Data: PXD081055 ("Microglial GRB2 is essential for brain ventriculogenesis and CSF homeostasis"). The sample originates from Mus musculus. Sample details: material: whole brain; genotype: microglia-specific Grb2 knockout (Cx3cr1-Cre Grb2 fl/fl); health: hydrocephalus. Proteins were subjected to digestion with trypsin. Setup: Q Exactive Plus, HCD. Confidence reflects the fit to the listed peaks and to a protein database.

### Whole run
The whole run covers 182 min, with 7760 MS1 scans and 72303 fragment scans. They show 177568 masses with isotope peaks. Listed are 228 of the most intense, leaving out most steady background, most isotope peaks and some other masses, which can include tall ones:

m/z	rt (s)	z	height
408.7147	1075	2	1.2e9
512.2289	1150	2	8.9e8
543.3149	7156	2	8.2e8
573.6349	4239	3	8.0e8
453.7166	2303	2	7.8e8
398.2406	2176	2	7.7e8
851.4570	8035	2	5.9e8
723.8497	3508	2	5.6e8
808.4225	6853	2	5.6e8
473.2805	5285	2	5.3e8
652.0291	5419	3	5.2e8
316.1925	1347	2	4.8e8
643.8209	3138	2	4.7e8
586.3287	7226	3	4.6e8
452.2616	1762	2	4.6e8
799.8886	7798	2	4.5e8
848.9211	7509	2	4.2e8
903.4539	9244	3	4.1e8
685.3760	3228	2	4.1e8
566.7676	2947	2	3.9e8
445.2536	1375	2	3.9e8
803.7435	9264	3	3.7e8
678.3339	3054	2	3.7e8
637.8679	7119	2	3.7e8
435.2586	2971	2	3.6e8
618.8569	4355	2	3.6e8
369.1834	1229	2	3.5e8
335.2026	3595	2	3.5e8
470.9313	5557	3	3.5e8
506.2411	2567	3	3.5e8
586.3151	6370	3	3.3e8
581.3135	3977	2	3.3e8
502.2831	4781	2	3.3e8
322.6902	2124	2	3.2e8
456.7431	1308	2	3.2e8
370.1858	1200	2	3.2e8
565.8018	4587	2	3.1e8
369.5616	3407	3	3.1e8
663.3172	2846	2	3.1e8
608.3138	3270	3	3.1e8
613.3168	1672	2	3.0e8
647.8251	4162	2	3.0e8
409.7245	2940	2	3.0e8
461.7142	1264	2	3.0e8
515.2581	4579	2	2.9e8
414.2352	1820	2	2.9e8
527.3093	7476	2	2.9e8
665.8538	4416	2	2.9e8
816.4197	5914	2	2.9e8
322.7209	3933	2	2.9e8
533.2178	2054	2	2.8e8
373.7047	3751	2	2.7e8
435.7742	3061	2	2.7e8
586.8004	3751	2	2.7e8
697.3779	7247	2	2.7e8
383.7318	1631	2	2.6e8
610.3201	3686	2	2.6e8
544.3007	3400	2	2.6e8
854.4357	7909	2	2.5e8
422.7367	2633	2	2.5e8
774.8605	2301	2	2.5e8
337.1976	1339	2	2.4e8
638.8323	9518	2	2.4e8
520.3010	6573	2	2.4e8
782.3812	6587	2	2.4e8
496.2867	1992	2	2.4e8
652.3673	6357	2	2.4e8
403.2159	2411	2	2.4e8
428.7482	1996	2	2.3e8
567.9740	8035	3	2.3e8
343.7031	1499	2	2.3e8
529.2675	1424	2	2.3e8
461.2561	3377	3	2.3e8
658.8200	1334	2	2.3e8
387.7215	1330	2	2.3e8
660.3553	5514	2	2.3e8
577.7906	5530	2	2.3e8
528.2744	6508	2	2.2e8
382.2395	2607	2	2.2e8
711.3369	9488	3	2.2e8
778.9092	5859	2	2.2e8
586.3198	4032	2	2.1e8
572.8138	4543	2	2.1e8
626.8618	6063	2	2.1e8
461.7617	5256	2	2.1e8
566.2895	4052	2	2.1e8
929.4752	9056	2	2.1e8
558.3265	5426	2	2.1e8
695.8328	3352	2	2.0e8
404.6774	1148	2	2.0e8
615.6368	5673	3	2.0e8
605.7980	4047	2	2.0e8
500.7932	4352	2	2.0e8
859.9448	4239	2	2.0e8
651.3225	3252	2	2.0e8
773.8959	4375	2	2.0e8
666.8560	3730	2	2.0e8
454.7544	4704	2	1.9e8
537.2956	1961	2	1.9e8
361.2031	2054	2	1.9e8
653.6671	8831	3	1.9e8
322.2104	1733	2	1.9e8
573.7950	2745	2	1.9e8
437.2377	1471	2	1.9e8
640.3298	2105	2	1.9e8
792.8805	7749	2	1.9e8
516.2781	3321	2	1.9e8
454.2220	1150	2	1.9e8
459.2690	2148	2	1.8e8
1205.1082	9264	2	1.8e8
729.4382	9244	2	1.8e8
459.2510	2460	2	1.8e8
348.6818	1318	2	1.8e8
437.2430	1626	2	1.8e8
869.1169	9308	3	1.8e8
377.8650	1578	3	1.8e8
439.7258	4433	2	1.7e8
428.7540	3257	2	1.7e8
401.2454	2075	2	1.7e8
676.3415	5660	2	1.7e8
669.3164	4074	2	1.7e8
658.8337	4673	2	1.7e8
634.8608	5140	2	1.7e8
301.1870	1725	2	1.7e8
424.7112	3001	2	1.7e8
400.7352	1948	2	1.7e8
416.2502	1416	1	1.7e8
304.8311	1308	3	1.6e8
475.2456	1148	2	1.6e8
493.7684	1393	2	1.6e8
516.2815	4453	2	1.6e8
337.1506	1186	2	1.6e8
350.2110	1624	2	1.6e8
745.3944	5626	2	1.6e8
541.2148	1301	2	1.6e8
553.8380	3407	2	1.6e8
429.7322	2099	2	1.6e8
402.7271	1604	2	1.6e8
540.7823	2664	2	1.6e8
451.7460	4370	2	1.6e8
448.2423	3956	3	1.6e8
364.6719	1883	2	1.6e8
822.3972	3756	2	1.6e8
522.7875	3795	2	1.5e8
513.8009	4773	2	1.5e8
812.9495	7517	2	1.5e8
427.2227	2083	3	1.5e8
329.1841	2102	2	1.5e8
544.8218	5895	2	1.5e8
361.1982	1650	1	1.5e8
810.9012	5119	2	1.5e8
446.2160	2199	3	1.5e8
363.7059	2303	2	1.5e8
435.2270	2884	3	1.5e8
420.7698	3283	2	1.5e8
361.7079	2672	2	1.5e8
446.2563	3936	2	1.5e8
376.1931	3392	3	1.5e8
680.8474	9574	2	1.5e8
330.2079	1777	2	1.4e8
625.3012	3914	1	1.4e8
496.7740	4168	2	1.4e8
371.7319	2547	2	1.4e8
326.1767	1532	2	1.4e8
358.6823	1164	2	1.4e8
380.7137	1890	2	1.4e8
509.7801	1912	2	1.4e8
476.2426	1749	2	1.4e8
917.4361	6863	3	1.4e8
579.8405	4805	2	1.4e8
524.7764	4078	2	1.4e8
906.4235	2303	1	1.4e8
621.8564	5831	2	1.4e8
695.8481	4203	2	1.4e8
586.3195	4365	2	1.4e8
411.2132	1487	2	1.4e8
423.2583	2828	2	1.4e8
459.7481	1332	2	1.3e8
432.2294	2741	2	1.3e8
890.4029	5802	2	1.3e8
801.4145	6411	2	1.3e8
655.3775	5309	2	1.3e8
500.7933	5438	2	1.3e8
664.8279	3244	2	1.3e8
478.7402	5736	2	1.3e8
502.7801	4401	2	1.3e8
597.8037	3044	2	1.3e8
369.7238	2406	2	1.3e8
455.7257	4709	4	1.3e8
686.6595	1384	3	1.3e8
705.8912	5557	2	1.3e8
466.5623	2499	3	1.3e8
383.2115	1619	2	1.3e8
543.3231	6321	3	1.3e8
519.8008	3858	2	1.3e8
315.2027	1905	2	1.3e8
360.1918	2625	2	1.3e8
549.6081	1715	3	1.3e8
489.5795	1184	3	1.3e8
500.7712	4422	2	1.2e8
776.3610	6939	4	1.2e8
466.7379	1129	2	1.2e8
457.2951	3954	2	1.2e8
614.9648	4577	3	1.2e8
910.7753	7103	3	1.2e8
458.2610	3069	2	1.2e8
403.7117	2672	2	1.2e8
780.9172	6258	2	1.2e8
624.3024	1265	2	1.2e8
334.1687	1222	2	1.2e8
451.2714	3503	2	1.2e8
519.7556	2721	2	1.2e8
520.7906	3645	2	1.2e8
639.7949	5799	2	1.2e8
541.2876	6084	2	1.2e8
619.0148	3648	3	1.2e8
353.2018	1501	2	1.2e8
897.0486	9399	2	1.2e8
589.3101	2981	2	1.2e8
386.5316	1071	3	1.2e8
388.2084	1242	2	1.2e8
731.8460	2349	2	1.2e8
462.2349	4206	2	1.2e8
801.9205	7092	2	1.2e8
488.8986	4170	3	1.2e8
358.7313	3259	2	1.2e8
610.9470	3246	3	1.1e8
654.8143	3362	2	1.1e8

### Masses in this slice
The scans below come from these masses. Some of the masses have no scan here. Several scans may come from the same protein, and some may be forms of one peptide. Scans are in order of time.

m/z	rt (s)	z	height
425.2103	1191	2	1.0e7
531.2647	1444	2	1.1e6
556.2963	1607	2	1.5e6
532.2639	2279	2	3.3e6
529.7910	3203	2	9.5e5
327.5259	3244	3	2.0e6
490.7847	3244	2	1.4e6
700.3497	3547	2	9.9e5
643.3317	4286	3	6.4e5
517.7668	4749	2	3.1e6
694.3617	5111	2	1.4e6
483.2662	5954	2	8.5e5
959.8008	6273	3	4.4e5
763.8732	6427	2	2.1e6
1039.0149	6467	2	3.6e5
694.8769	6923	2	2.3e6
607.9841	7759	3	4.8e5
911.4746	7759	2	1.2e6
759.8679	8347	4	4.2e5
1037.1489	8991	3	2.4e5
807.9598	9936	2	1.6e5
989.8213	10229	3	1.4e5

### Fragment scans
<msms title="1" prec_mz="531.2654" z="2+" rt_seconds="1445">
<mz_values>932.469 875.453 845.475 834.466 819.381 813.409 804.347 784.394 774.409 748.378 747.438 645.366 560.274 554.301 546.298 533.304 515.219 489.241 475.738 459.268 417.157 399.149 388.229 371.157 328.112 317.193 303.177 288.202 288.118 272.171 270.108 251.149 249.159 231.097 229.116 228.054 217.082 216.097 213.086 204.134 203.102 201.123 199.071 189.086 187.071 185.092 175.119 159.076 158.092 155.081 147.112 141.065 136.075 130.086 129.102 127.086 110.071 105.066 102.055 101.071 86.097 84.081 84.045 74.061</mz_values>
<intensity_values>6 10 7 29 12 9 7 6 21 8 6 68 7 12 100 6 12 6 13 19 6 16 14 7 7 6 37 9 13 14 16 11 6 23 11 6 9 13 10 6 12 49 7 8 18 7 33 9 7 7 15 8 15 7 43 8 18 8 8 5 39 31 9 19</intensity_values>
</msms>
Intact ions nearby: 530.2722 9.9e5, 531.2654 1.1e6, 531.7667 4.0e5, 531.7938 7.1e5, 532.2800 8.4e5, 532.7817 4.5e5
Peak assignments:
- 175.119: y1+
- 317.193: y3+
- 388.229: y4+
- 459.268: y5+
- 546.298: y6+
- 645.366: y7+
- 774.409: y8+
- 875.453: y9+
- 187.071: b2+
- 288.118: b3+
- 417.157: b4+
- 158.092: y1-NH3+
- 270.108: b3-H2O+
- 399.149: b4-H2O+
- 159.076: a2+
- 74.061: immonium T
- 84.045: immonium E-H2O
- 102.055: immonium E
Call: ADTEVSAAAAR
Confidence: very strong, 99%
Could also be: none found

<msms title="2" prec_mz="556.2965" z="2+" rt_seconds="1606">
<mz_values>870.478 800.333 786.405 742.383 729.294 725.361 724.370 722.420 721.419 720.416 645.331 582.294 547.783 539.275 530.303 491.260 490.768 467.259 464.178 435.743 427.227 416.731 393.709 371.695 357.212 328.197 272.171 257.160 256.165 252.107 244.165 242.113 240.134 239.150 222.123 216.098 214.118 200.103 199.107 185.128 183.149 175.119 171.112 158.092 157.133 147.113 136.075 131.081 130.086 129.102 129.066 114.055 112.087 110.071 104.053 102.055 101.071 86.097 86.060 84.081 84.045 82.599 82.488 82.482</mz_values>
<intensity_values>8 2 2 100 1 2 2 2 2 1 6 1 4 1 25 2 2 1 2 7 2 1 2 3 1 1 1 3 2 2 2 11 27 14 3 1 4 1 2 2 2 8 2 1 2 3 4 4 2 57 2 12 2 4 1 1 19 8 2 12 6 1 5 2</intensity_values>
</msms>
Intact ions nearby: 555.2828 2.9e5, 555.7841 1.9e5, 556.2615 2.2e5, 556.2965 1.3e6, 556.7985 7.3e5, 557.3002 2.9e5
Peak assignments:
- 175.119: y1+
- 530.303: y6+
- 645.331: y7+
- 742.383: y8+
- 371.695: y8++
- 870.478: y9+
- 435.743: y9++
- 114.055: b1+
- 242.113: b2+
- 467.259: b4+
- 158.092: y1-NH3+
- 328.197: y3-NH3+
- 724.370: y8-H2O+
- 725.361: y8-NH3+
- 427.227: y9-NH3++
- 490.768: y10-H2O++
- 491.260: y10-NH3++
- 86.060: a1+
- 214.118: a2+
- 547.783: precursor-NH3++
- 129.066: int GA
- 171.112: int GL
- 257.160: int QK
- 84.045: immonium Q-NH3
- 84.081: immonium K-NH3
- 86.097: immonium L/I
- 101.071: immonium Q
- 112.087: immonium R-NH3
Call: [+42.0106]-AQKPDGGAGLR
Confidence: very strong, 99%
Could also be: none found

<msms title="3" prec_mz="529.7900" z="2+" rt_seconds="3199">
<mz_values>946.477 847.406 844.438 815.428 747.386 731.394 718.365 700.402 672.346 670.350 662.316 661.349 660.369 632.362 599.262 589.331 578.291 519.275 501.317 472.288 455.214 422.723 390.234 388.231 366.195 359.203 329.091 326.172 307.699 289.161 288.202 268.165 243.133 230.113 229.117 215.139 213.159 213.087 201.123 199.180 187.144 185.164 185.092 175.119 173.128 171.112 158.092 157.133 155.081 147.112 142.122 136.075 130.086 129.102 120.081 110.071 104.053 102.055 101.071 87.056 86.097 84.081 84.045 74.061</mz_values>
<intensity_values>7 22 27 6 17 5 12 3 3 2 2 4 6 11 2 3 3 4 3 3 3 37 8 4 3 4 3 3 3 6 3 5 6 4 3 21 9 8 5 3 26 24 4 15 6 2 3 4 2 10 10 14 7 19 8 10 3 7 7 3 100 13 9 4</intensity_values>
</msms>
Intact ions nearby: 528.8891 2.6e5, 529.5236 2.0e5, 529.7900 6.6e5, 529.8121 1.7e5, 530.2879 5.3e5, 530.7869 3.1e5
Peak assignments:
- 147.112: y1+
- 390.234: y4+
- 519.275: y5+
- 632.362: y6+
- 747.386: y7+
- 844.438: y8+
- 422.723: y8++
- 215.139: b2+
- 129.102: y1-H2O+
- 130.086: y1-NH3+
- 187.144: a2+
- 185.092: int PD-CO
- 201.123: int DL-CO
- 213.087: int PD
- 229.117: int DL
- 243.133: int LE
- 326.172: int PDL
- 455.214: int PDLE
- 599.262: int PDLESG
- 74.061: immonium T
- 84.045: immonium E-H2O
- 84.081: immonium K-NH3
- 86.097: immonium L/I
- 102.055: immonium E
Call: ITPDLESGVK
Confidence: very strong, 99%
Could also be: none found

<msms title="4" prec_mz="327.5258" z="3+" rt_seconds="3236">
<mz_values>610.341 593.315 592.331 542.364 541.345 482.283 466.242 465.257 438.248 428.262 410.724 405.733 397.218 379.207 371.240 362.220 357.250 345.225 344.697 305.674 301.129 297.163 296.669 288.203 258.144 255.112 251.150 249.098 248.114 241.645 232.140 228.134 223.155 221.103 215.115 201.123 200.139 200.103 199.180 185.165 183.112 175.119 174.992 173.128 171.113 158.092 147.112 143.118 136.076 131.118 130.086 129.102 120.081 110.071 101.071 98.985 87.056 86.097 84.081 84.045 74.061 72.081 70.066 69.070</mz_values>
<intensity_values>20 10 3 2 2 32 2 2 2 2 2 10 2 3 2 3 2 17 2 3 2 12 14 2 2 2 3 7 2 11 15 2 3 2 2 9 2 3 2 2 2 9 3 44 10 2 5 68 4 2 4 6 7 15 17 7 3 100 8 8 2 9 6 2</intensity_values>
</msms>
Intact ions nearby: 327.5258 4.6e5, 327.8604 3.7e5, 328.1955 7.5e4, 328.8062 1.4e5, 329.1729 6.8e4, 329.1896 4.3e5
Peak assignments:
- 175.119: y1+
- 232.140: y2+
- 345.225: y3+
- 482.283: y4+
- 241.645: y4++
- 610.341: y5+
- 305.674: y5++
- 362.220: y6++
- 405.733: y7++
- 171.113: b2+
- 258.144: b3+
- 158.092: y1-NH3+
- 215.115: y2-NH3+
- 465.257: y4-NH3+
- 593.315: y5-NH3+
- 297.163: y5-NH3++
- 397.218: y7-NH3++
- 143.118: a2+
- 173.128: int LS-CO
- 183.112: int LS-H2O
- 201.123: int LS
- 223.155: int HI-CO
- 251.150: int HI
- 379.207: int LQH
- 466.242: int SLQH
- 84.045: immonium Q-NH3
- 86.097: immonium L/I
- 101.071: immonium Q
- 110.071: immonium H
Call: GLSLQHIGR
Confidence: very strong, 99%
Could also be: none found

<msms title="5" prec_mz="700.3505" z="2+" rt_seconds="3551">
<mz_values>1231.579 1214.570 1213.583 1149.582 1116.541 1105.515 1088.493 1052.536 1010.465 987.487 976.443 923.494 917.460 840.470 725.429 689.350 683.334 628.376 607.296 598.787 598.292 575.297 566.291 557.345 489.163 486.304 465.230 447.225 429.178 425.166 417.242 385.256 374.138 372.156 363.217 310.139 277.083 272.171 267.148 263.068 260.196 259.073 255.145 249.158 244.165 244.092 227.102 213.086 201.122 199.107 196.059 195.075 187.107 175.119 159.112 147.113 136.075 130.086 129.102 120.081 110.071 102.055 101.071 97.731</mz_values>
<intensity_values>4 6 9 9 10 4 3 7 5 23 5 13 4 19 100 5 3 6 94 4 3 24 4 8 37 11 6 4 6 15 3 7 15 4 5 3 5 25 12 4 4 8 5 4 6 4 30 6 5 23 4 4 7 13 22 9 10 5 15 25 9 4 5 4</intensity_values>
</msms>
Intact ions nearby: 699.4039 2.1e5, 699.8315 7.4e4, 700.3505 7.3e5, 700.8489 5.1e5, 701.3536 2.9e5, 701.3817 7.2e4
Peak assignments:
- 175.119: y1+
- 272.171: y2+
- 385.256: y3+
- 486.304: y4+
- 557.345: y5+
- 628.376: y6+
- 725.429: y7+
- 363.217: y7++
- 840.470: y8+
- 987.487: y9+
- 1116.541: y10+
- 1213.583: y11+
- 607.296: y11++
- 187.107: b2+
- 255.145: y2-NH3+
- 923.494: y9-CH4SO+
- 1052.536: y10-CH4SO+
- 1149.582: y11-CH4SO+
- 575.297: y11-CH4SO++
- 598.292: y11-H2O++
- 598.787: y11-NH3++
- 159.112: a2+
- 199.107: int PE-CO
- 213.086: int DP
- 227.102: int PE
- 259.073: int EM[+15.9949]-H2O
- 263.068: int M[+15.9949]D
- 277.083: int EM[+15.9949]
- 374.138: int PEM[+15.9949]
- 489.163: int PEM[+15.9949]D
- 102.055: immonium E
Call: SVPEM[+15.9949]DPAATIPR
Confidence: very strong, 99%
Could also be: none found

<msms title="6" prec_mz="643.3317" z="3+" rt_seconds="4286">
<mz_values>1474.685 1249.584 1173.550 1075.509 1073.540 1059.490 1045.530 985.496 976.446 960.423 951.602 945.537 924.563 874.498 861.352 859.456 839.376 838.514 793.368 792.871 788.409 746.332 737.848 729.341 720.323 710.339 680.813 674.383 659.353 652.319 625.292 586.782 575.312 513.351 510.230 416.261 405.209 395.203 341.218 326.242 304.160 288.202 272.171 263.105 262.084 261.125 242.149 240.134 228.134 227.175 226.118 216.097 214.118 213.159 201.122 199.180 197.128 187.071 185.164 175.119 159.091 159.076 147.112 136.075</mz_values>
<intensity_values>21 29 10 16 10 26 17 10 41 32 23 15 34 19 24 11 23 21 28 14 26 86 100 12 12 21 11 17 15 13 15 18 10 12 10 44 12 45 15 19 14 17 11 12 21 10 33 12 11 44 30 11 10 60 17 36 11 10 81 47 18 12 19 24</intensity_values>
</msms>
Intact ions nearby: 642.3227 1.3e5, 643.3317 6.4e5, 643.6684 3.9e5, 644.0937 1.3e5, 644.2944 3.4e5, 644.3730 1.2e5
Peak assignments:
- 175.119: y1+
- 395.203: y3+
- 510.230: y4+
- 710.339: y6+
- 976.446: y8+
- 1075.509: y9+
- 1249.584: y11+
- 625.292: y11++
- 1474.685: y13+
- 737.848: y13++
- 213.159: b2+
- 326.242: b3+
- 680.813: y12-NH3++
- 729.341: y13-NH3++
- 792.871: y14-H2O++
- 793.368: y14-NH3++
- 185.164: a2+
- 201.122: int TV
- 216.097: int QS
- 226.118: int QP
- 242.149: int LQ
- 341.218: int VLQ
- 136.075: immonium Y
Call: LVLQPQSSVHETVDGYR
Confidence: very strong, 99%
Could also be: none found
Looks chimeric with: LLVVDPETDER/2 at m/z 643.34, with b2+ 227.175, y2+ 304.160, y6+ 746.332, y7+ 861.352, y8+ 960.423, y9+ 1059.490

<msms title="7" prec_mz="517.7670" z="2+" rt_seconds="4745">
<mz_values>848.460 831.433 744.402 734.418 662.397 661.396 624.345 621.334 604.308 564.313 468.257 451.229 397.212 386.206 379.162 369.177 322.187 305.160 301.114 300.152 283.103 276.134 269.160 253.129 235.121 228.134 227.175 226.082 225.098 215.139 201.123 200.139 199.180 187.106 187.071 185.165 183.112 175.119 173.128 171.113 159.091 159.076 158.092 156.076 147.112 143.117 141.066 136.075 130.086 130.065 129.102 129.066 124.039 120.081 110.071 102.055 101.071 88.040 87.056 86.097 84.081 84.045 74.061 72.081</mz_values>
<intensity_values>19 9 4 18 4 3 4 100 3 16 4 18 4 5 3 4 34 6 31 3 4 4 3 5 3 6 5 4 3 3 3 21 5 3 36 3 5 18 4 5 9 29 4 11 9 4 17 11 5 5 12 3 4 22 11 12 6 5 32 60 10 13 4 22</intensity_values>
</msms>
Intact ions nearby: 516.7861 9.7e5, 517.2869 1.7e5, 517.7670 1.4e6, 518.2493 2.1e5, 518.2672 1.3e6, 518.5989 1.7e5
Peak assignments:
- 175.119: y1+
- 322.187: y2+
- 451.229: y3+
- 564.313: y4+
- 621.334: y5+
- 734.418: y6+
- 848.460: y7+
- 187.071: b2+
- 301.114: b3+
- 158.092: y1-NH3+
- 305.160: y2-NH3+
- 604.308: y5-NH3+
- 831.433: y7-NH3+
- 283.103: b3-H2O+
- 159.076: a2+
- 143.117: int LG-CO
- 171.113: int LG
- 200.139: int NL-CO
- 228.134: int NL
- 300.152: int GLE
- 84.045: immonium E-H2O
- 86.097: immonium L/I
- 87.056: immonium N
- 102.055: immonium E
- 120.081: immonium F
Call: GENLGLEFR
Confidence: very strong, 99%
Could also be: none found

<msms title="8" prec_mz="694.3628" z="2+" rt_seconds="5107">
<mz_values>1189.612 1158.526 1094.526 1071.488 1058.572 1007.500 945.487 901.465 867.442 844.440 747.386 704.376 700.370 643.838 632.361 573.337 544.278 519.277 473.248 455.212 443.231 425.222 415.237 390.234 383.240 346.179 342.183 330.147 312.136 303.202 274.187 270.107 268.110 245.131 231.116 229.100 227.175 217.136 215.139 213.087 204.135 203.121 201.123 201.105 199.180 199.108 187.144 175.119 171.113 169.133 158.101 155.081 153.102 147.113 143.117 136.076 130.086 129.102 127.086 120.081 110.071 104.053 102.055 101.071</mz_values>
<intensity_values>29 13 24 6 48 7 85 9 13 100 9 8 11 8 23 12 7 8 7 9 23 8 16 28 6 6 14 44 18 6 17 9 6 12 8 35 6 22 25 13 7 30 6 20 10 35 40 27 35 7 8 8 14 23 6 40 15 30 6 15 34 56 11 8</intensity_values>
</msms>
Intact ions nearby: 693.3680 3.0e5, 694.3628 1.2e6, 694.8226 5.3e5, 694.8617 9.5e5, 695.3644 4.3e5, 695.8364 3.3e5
Against scan 3, this peptide measures about 329.15 Da heavier. Shared peaks include scan 3's y1+, y4+, y5+, y6+, y7+ and y8+. Moved by the same mass: scan 3's b2+ to 544.278 (b5+ here).
Peak assignments:
- 147.113: y1+
- 303.202: y3+
- 390.234: y4+
- 519.277: y5+
- 632.361: y6+
- 747.386: y7+
- 844.440: y8+
- 945.487: y9+
- 473.248: y9++
- 1058.572: y10+
- 1189.612: y11+
- 643.838: y12++
- 199.108: b2+
- 330.147: b3+
- 443.231: b4+
- 544.278: b5+
- 129.102: y1-H2O+
- 130.086: y1-NH3+
- 312.136: b3-H2O+
- 425.222: b4-H2O+
- 171.113: a2+
- 415.237: a4+
- 187.144: int IT-CO
- 201.105: int PM-CO
- 213.087: int PD
- 215.139: int IT
- 217.136: int MI-CO
- 229.100: int PM
- 245.131: int MI
- 342.183: int PMI
- 346.179: int MIT
- 455.212: int PDLE
- 102.055: immonium E
- 104.053: immonium M
Call: TPMITPDLESGVK
Confidence: very strong, 99%
Could also be: none found
Looks chimeric with: MVSGM[+15.9949]YMGELVR/2 at m/z 694.82, with y1+ 175.119, b2+ 231.116, y2+ 274.187, y5+ 573.337, y6+ 704.376, y7+ 867.442, y9+ 1071.488, y10+ 1158.526

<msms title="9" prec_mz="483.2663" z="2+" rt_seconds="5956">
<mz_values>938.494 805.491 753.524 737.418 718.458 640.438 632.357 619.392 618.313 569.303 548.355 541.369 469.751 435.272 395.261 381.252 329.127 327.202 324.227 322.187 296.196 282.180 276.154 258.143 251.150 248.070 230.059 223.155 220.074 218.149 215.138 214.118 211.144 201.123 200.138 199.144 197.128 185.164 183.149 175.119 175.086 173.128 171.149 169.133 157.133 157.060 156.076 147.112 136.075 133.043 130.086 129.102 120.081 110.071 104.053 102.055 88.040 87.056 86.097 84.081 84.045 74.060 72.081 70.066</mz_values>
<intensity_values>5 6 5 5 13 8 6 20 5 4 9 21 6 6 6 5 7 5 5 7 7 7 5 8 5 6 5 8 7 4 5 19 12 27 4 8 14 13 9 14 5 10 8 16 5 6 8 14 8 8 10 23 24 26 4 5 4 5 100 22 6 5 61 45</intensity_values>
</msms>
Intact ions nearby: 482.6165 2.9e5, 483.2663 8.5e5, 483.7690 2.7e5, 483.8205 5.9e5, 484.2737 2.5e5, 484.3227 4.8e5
Peak assignments:
- 175.119: y1+
- 322.187: y2+
- 435.272: y3+
- 548.355: y4+
- 619.392: y5+
- 718.458: y6+
- 805.491: y7+
- 248.070: b2+
- 230.059: b2-H2O+
- 329.127: b3-H2O+
- 133.043: a1+
- 220.074: a2+
- 258.143: int SVA
- 72.081: immonium V
- 86.097: immonium L/I
- 120.081: immonium F
Call: C[+57.0215]SVALLFR
Confidence: very strong, 99%
Could also be: none found

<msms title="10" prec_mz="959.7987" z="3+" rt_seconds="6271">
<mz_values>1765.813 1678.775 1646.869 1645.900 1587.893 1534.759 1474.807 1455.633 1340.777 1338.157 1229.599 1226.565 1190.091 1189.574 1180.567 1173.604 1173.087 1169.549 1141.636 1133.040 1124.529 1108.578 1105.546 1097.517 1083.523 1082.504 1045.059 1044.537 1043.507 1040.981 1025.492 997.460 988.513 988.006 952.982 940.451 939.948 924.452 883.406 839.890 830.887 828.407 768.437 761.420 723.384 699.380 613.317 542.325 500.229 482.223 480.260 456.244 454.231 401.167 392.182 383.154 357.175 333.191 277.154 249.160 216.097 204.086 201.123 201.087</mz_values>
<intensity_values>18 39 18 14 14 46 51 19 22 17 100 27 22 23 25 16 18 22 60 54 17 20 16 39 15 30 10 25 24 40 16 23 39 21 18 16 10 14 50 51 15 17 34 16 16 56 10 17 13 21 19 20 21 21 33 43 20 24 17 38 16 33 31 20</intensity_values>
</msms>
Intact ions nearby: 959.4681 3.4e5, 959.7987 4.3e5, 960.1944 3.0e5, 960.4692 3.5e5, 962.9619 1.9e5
Peak assignments:
- 699.380: y7+
- 828.407: y8+
- 1043.507: y10+
- 1180.567: y11+
- 1678.775: y17+
- 839.890: y17++
- 1765.813: y18+
- 883.406: y18++
- 939.948: y19++
- 997.460: y20++
- 1040.981: y21++
- 1097.517: y22++
- 1133.040: y23++
- 1189.574: y24++
- 401.167: b4+
- 500.229: b5+
- 613.317: b6+
- 1025.492: b21++
- 830.887: y17-H2O++
- 1124.529: y23-NH3++
- 383.154: b4-H2O+
- 482.223: b5-H2O+
- 201.123: a2+
- 216.097: int SGA
- 940.451: y19++ iso1
Call: EVGDVIALSDISPSGAADHSQEPSPVGSR
Confidence: strong, 90%
Could also be: none found

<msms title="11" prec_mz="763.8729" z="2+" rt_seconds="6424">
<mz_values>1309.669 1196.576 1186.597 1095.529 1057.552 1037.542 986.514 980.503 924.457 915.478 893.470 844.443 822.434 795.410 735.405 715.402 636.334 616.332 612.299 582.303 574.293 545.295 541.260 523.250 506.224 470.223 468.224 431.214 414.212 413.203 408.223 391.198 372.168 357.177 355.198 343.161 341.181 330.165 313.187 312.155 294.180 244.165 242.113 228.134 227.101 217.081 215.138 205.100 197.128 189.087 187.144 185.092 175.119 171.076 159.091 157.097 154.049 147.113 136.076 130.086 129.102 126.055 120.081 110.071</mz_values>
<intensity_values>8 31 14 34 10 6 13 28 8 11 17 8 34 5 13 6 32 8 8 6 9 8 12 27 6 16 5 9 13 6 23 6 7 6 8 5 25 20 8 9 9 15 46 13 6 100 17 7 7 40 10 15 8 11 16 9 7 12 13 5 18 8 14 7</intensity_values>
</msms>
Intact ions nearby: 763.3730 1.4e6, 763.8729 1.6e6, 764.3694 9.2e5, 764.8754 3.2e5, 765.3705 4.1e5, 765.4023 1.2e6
Peak assignments:
- 147.113: y1+
- 294.180: y2+
- 408.223: y3+
- 523.250: y4+
- 636.334: y5+
- 735.405: y6+
- 822.434: y7+
- 893.470: y8+
- 980.503: y9+
- 1095.529: y10+
- 1196.576: y11+
- 1309.669: y12+
- 217.081: b2+
- 330.165: b3+
- 431.214: b4+
- 129.102: y1-H2O+
- 130.086: y1-NH3+
- 391.198: y3-NH3+
- 506.224: y4-NH3+
- 312.155: b3-H2O+
- 413.203: b4-H2O+
- 189.087: a2+
- 187.144: int LT-CO
- 197.128: int LT-H2O
- 215.138: int LT
- 343.161: int LDN
- 120.081: immonium F
Call: SELTDSASVLDNFK via the M+1 peak
Confidence: strong, 90%
Could also be: none found

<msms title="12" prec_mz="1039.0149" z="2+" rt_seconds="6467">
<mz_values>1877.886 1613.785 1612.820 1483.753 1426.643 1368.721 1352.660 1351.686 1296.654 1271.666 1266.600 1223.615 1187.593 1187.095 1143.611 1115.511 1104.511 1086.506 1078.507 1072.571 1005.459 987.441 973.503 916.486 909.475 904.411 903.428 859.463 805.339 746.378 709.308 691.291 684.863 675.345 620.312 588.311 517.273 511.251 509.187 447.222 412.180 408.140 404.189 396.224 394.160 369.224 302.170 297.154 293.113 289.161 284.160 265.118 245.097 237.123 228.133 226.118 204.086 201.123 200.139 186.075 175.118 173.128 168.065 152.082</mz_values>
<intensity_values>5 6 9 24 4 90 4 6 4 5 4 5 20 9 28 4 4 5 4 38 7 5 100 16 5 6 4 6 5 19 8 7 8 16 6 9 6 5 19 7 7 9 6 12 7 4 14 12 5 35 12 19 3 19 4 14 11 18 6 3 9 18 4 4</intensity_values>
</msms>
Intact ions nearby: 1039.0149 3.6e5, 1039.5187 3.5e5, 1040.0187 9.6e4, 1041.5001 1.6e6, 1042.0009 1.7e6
Peak assignments:
- 175.118: y1+
- 289.161: y2+
- 404.189: y3+
- 517.273: y4+
- 588.311: y5+
- 675.345: y6+
- 746.378: y7+
- 859.463: y8+
- 916.486: y9+
- 973.503: y10+
- 1072.571: y11+
- 1143.611: y12+
- 1271.666: y13+
- 1368.721: y14+
- 684.863: y14++
- 1483.753: y15+
- 201.123: b2+
- 302.170: b3+
- 709.308: b6+
- 1005.459: b9+
- 1104.511: b10+
- 1351.686: y14-NH3+
- 284.160: b3-H2O+
- 447.222: b4-H2O+
- 691.291: b6-H2O+
- 987.441: b9-H2O+
- 1086.506: b10-H2O+
- 173.128: a2+
- 226.118: int PQ
- 228.133: int AVG
- 237.123: int TY-CO
- 265.118: int TY
- 293.113: int YE
- 297.154: int PQA
- 394.160: int TYE
- 396.224: int PQAV
- 408.140: int YED
- 412.180: int DPQA
- 509.187: int TYED
Call: TVTYEDPQAVGGLASALDNR
Confidence: very strong, 99%
Could also be: none found

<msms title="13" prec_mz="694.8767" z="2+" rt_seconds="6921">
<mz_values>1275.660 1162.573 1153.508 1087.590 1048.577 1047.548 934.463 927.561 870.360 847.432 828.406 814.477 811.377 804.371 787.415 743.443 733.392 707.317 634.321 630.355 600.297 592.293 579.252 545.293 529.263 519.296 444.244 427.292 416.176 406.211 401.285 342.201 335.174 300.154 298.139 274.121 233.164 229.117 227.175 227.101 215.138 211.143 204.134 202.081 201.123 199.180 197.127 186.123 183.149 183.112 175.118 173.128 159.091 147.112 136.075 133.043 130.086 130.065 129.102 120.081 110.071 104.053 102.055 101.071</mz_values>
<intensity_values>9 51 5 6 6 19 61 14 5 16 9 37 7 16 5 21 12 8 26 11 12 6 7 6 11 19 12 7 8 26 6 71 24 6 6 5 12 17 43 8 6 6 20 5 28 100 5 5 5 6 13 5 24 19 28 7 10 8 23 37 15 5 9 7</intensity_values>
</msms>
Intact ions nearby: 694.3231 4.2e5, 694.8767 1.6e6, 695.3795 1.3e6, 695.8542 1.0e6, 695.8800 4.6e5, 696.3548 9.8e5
Peak assignments:
- 147.112: y1+
- 204.134: y2+
- 335.174: y3+
- 406.211: y4+
- 519.296: y5+
- 634.321: y6+
- 733.392: y7+
- 847.432: y8+
- 934.463: y9+
- 1047.548: y10+
- 1162.573: y11+
- 1275.660: y12+
- 227.175: b2+
- 342.201: b3+
- 129.102: y1-H2O+
- 130.086: y1-NH3+
- 186.123: y2-H2O+
- 199.180: a2+
- 173.128: int IS-CO
- 183.112: int IS-H2O
- 201.123: int IS
- 202.081: int SN
- 229.117: int LD
- 300.154: int DLA
- 416.176: int SNVD
- 104.053: immonium M
Call: ILDISNVDLAMGK
Confidence: very strong, 99%
Could also be: none found
Looks chimeric with: ESSC[+57.0215]LALNDLLR/2 at m/z 695.85, with y1+ 175.118, y3+ 401.285, y5+ 630.355, y6+ 743.443, y7+ 814.477, y8+ 927.561, y9+ 1087.590

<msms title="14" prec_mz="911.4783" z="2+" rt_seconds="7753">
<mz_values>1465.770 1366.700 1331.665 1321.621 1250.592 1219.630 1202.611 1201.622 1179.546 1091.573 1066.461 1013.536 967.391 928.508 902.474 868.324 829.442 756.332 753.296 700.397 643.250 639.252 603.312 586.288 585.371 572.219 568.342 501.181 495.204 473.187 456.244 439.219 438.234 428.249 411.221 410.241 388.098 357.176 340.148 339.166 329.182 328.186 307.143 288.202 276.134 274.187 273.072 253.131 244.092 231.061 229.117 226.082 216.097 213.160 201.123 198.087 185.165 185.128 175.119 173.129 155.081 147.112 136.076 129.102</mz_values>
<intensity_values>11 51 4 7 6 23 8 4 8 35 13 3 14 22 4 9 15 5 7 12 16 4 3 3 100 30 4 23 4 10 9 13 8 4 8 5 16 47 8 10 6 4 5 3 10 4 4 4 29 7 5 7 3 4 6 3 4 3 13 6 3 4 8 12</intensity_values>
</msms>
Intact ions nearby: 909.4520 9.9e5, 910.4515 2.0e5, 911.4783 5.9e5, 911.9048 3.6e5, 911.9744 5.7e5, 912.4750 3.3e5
Peak assignments:
- 175.119: y1+
- 274.187: y2+
- 585.371: y5+
- 700.397: y6+
- 829.442: y7+
- 928.508: y8+
- 1091.573: y9+
- 1219.630: y10+
- 1366.700: y11+
- 1465.770: y12+
- 244.092: b2+
- 357.176: b3+
- 456.244: b4+
- 603.312: b5+
- 568.342: y5-NH3+
- 1201.622: y10-H2O+
- 1202.611: y10-NH3+
- 226.082: b2-H2O+
- 339.166: b3-H2O+
- 340.148: b3-NH3+
- 438.234: b4-H2O+
- 439.219: b4-NH3+
- 586.288: b5-NH3+
- 216.097: a2+
- 329.182: a3+
- 428.249: a4+
- 902.474: precursor-H2O++
- 185.165: int LV-CO
- 201.123: int DL-CO
- 213.160: int LV
- 229.117: int DL
- 276.134: int FQ
- 328.186: int DLV
- 136.076: immonium Y
Call: QDLVFQYVEDPTIVR
Confidence: strong, 90%
Could also be: none found

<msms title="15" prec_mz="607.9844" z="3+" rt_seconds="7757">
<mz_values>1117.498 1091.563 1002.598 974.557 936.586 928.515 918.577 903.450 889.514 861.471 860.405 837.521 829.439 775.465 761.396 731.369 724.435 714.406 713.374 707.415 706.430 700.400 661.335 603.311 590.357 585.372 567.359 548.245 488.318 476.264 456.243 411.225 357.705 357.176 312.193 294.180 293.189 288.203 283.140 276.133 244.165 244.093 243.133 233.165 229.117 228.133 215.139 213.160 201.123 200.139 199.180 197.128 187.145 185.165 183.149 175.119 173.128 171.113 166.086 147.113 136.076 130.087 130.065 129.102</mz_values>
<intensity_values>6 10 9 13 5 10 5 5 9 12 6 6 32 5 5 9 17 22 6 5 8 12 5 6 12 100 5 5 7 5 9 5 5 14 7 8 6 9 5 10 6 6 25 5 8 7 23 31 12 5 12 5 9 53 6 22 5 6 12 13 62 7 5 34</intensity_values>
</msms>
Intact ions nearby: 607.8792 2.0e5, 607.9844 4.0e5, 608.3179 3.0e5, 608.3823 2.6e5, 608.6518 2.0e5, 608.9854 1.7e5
Same neutral mass as scan 14, at another charge and at about the same time. Recurring here: that scan's b4+, b5+, y1+, y5+, y6+, y7+, y8+ and y9+.
Peak assignments:
- 175.119: y1+
- 488.318: y4+
- 585.372: y5+
- 293.189: y5++
- 700.400: y6+
- 829.439: y7+
- 928.515: y8+
- 1091.563: y9+
- 244.093: b2+
- 357.176: b3+
- 456.243: b4+
- 603.311: b5+
- 731.369: b6+
- 567.359: y5-H2O+
- 294.180: int PTI-H2O
- 312.193: int PTI
- 136.076: immonium Y
Call: QDLVFQYVEDPTIVR
Confidence: very strong, 98%
Could also be: none found

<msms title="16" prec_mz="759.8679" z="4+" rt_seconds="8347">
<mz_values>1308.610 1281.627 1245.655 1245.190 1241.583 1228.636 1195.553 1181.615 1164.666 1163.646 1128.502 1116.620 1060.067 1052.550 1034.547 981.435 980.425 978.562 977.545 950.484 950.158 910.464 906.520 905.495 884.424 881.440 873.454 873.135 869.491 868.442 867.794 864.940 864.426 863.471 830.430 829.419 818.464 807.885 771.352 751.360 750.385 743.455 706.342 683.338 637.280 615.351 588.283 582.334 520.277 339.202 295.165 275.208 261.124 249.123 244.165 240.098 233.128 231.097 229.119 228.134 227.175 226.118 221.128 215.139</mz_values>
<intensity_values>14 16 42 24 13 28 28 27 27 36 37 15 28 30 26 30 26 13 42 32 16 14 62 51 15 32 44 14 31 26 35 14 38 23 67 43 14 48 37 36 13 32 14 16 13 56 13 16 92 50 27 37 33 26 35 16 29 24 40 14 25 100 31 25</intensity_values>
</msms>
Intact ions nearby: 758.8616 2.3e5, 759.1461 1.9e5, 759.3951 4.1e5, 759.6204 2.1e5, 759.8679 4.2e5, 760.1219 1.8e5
Peak assignments:
- 275.208: y2+
- 818.464: y7+
- 905.495: y8+
- 1052.550: y9+
- 1281.627: y11+
- 807.885: y14++
- 864.426: y15++
- 229.119: b2+
- 1308.610: b12+
- 1034.547: y9-H2O+
Call: LDTM[+15.9949]DKPAYSGLLGFEDNFSSLDLDKK via the M+1 peak
Confidence: strong, 90%
Could also be: none found

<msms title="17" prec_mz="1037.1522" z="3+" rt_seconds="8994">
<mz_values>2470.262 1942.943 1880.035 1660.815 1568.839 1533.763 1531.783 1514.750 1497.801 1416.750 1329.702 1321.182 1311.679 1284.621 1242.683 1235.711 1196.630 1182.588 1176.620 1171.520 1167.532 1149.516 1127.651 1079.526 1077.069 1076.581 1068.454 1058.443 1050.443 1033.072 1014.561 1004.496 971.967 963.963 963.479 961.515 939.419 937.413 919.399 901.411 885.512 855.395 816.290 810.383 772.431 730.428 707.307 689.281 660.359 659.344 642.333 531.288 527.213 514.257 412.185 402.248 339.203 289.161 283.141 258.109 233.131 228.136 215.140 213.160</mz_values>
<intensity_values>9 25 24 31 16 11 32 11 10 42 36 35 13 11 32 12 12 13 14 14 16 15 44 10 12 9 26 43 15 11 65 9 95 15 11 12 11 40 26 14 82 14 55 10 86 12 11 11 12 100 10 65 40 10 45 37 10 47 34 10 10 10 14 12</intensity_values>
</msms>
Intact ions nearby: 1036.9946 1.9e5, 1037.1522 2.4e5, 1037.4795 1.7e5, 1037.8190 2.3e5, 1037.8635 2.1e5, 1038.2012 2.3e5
Peak assignments:
- 289.161: y2+
- 402.248: y3+
- 531.288: y4+
- 659.344: y5+
- 772.431: y6+
- 885.512: y7+
- 1014.561: y8+
- 1127.651: y9+
- 1242.683: y10+
- 1329.702: y11+
- 1416.750: y12+
- 1531.783: y13+
- 1660.815: y14+
- 1942.943: y17+
- 971.967: y17++
- 707.307: b6+
- 937.413: b8+
- 1068.454: b9+
- 1167.532: b10+
- 514.257: y4-NH3+
- 642.333: y5-NH3+
- 1311.679: y11-H2O+
- 1514.750: y13-NH3+
- 919.399: b8-H2O+
- 1050.443: b9-H2O+
- 1149.516: b10-H2O+
- 215.140: int LT
- 228.136: int LN
- 258.109: int QE
- 283.141: int PGQ
- 412.185: int PGQE
- 527.213: int PGQED
Call: VMSEM[+15.9949]LTEMVPGQEDSSDLELLQELNR
Confidence: moderate, 65%
Could also be: VM[+15.9949]SEMLTEMVPGQEDSSDLELLQELNR - very weak, 35%
Positional isomers that this scan does not fully resolve.

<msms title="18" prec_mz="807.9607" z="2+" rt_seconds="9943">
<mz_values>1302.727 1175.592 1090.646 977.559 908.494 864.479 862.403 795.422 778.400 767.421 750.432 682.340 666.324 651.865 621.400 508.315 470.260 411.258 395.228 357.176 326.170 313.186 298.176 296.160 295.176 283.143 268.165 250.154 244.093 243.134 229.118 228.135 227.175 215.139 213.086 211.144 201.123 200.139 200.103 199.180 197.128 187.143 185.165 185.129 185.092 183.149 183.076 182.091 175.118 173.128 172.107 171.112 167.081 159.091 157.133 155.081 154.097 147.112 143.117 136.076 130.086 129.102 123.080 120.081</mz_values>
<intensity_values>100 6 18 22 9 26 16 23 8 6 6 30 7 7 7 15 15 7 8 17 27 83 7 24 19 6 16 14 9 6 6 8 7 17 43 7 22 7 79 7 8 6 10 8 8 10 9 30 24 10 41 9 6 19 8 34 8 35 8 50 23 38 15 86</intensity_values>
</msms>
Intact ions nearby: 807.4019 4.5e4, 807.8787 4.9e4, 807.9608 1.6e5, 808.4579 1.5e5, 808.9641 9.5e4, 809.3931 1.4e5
Peak assignments:
- 147.112: y1+
- 395.228: y3+
- 508.315: y4+
- 621.400: y5+
- 750.432: y6+
- 864.479: y7+
- 977.559: y8+
- 1090.646: y9+
- 1302.727: y11+
- 651.865: y11++
- 200.103: b2+
- 313.186: b3+
- 129.102: y1-H2O+
- 130.086: y1-NH3+
- 182.091: b2-H2O+
- 183.076: b2-NH3+
- 295.176: b3-H2O+
- 296.160: b3-NH3+
- 172.107: a2+
- 157.133: int AI-CO
- 183.149: int IP-CO
- 185.092: int PD-CO
- 185.129: int AI
- 187.143: int LT-CO
- 197.128: int LT-H2O
- 199.180: int II-CO
- 200.139: int IN-CO
- 201.123: int DI-CO
- 211.144: int IP
- 213.086: int PD
- 215.139: int LT
- 227.175: int II
- 228.135: int IN
- 229.118: int DI
- 243.134: int EI
- 244.093: int NE
- 326.170: int IPD
- 357.176: int INE
- 470.260: int IINE
- 682.340: int PDIINE
- 120.081: immonium F
Call: QAIPDIINEILTFK
Confidence: very strong, 99%
Could also be: none found

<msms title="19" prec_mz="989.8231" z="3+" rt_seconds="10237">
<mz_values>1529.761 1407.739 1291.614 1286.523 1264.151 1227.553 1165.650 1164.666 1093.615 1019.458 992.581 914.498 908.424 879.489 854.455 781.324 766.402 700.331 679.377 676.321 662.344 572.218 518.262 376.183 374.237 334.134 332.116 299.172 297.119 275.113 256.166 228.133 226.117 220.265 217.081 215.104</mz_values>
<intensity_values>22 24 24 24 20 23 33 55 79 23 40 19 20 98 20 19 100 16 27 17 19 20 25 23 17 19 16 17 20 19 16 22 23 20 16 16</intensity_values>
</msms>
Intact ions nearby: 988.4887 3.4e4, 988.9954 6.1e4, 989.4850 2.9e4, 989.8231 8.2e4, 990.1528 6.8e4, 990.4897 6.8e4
Peak assignments:
- 374.237: y4+
- 679.377: y7+
- 766.402: y8+
- 879.489: y9+
- 992.581: y10+
- 1093.615: y11+
- 1164.666: y12+
- 376.183: b3+
- 518.262: b5+
- 676.321: b7+
- 1227.553: b12+
- 662.344: y7-NH3+
- 217.081: int DT
- 228.133: int AGV
- 299.172: int AAGV
Call: LDFAASAYDTATDFAGNAATLLSYAAAGVK via the M+1 peak
Confidence: moderate, 75%
Could also be: LDFAASAYDTATDFAGN[+0.9840]AATLLSYAAAGVK - very weak, 15%
Deamidation and a 13C precursor both add about 1 Da.

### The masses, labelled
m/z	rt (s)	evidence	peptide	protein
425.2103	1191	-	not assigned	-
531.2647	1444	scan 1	ADTEVSAAAAR	Maged1
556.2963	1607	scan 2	[+42.0106]-AQKPDGGAGLR	Maged1
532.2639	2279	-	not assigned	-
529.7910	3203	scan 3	ITPDLESGVK	Plxna4 (or a close relative)
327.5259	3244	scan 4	GLSLQHIGR	Eri3
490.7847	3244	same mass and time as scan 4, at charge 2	GLSLQHIGR	Eri3
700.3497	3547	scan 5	SVPEM[+15.9949]DPAATIPR	Tom1l2
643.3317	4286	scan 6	LVLQPQSSVHETVDGYR	Exoc6
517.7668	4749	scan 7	GENLGLEFR	Plxna4
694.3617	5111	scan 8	TPMITPDLESGVK	Plxna4
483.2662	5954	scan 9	C[+57.0215]SVALLFR	Sbf1
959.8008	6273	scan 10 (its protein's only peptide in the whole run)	EVGDVIALSDISPSGAADHSQEPSPVGSR	Gramd1a (rests on one peptide)
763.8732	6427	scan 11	SELTDSASVLDNFK via the M+1 peak	Strn
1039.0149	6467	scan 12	TVTYEDPQAVGGLASALDNR	Tom1l2
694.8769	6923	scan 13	ILDISNVDLAMGK	Timm44
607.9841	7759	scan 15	QDLVFQYVEDPTIVR	Plxna4
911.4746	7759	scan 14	QDLVFQYVEDPTIVR	Plxna4
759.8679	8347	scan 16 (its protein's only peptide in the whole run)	LDTM[+15.9949]DKPAYSGLLGFEDNFSSLDLDKK via the M+1 peak	Ocrl (rests on one peptide)
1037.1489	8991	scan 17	VMSEM[+15.9949]LTEMVPGQEDSSDLELLQELNR (site uncertain)	Tom1l2
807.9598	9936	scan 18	QAIPDIINEILTFK	Map3k4
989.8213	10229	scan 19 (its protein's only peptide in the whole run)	LDFAASAYDTATDFAGNAATLLSYAAAGVK via the M+1 peak (uncertain)	Tbr1 (rests on one peptide)

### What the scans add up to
- Scans 1 and 2: 2 peptides of Melanoma-associated antigen D1 (Maged1, Q9QYH6). These scans cover residues 2-12 and 68-78 of its 775 residues.
- Scans 3, 7, 8, 14 and 15: 4 peptides of Plexin-A4 (Plxna4, Q80UG2). These scans cover residues 879-887, 1029-1043 and 1637-1649 of its 1893 residues. 1 of the peptides could also come from a close relative.
- Scans 5, 12 and 17: 3 peptides of TOM1-like protein 2 (Tom1l2, Q5SRX1). These scans cover residues 168-180, 237-263 and 401-420 of its 507 residues.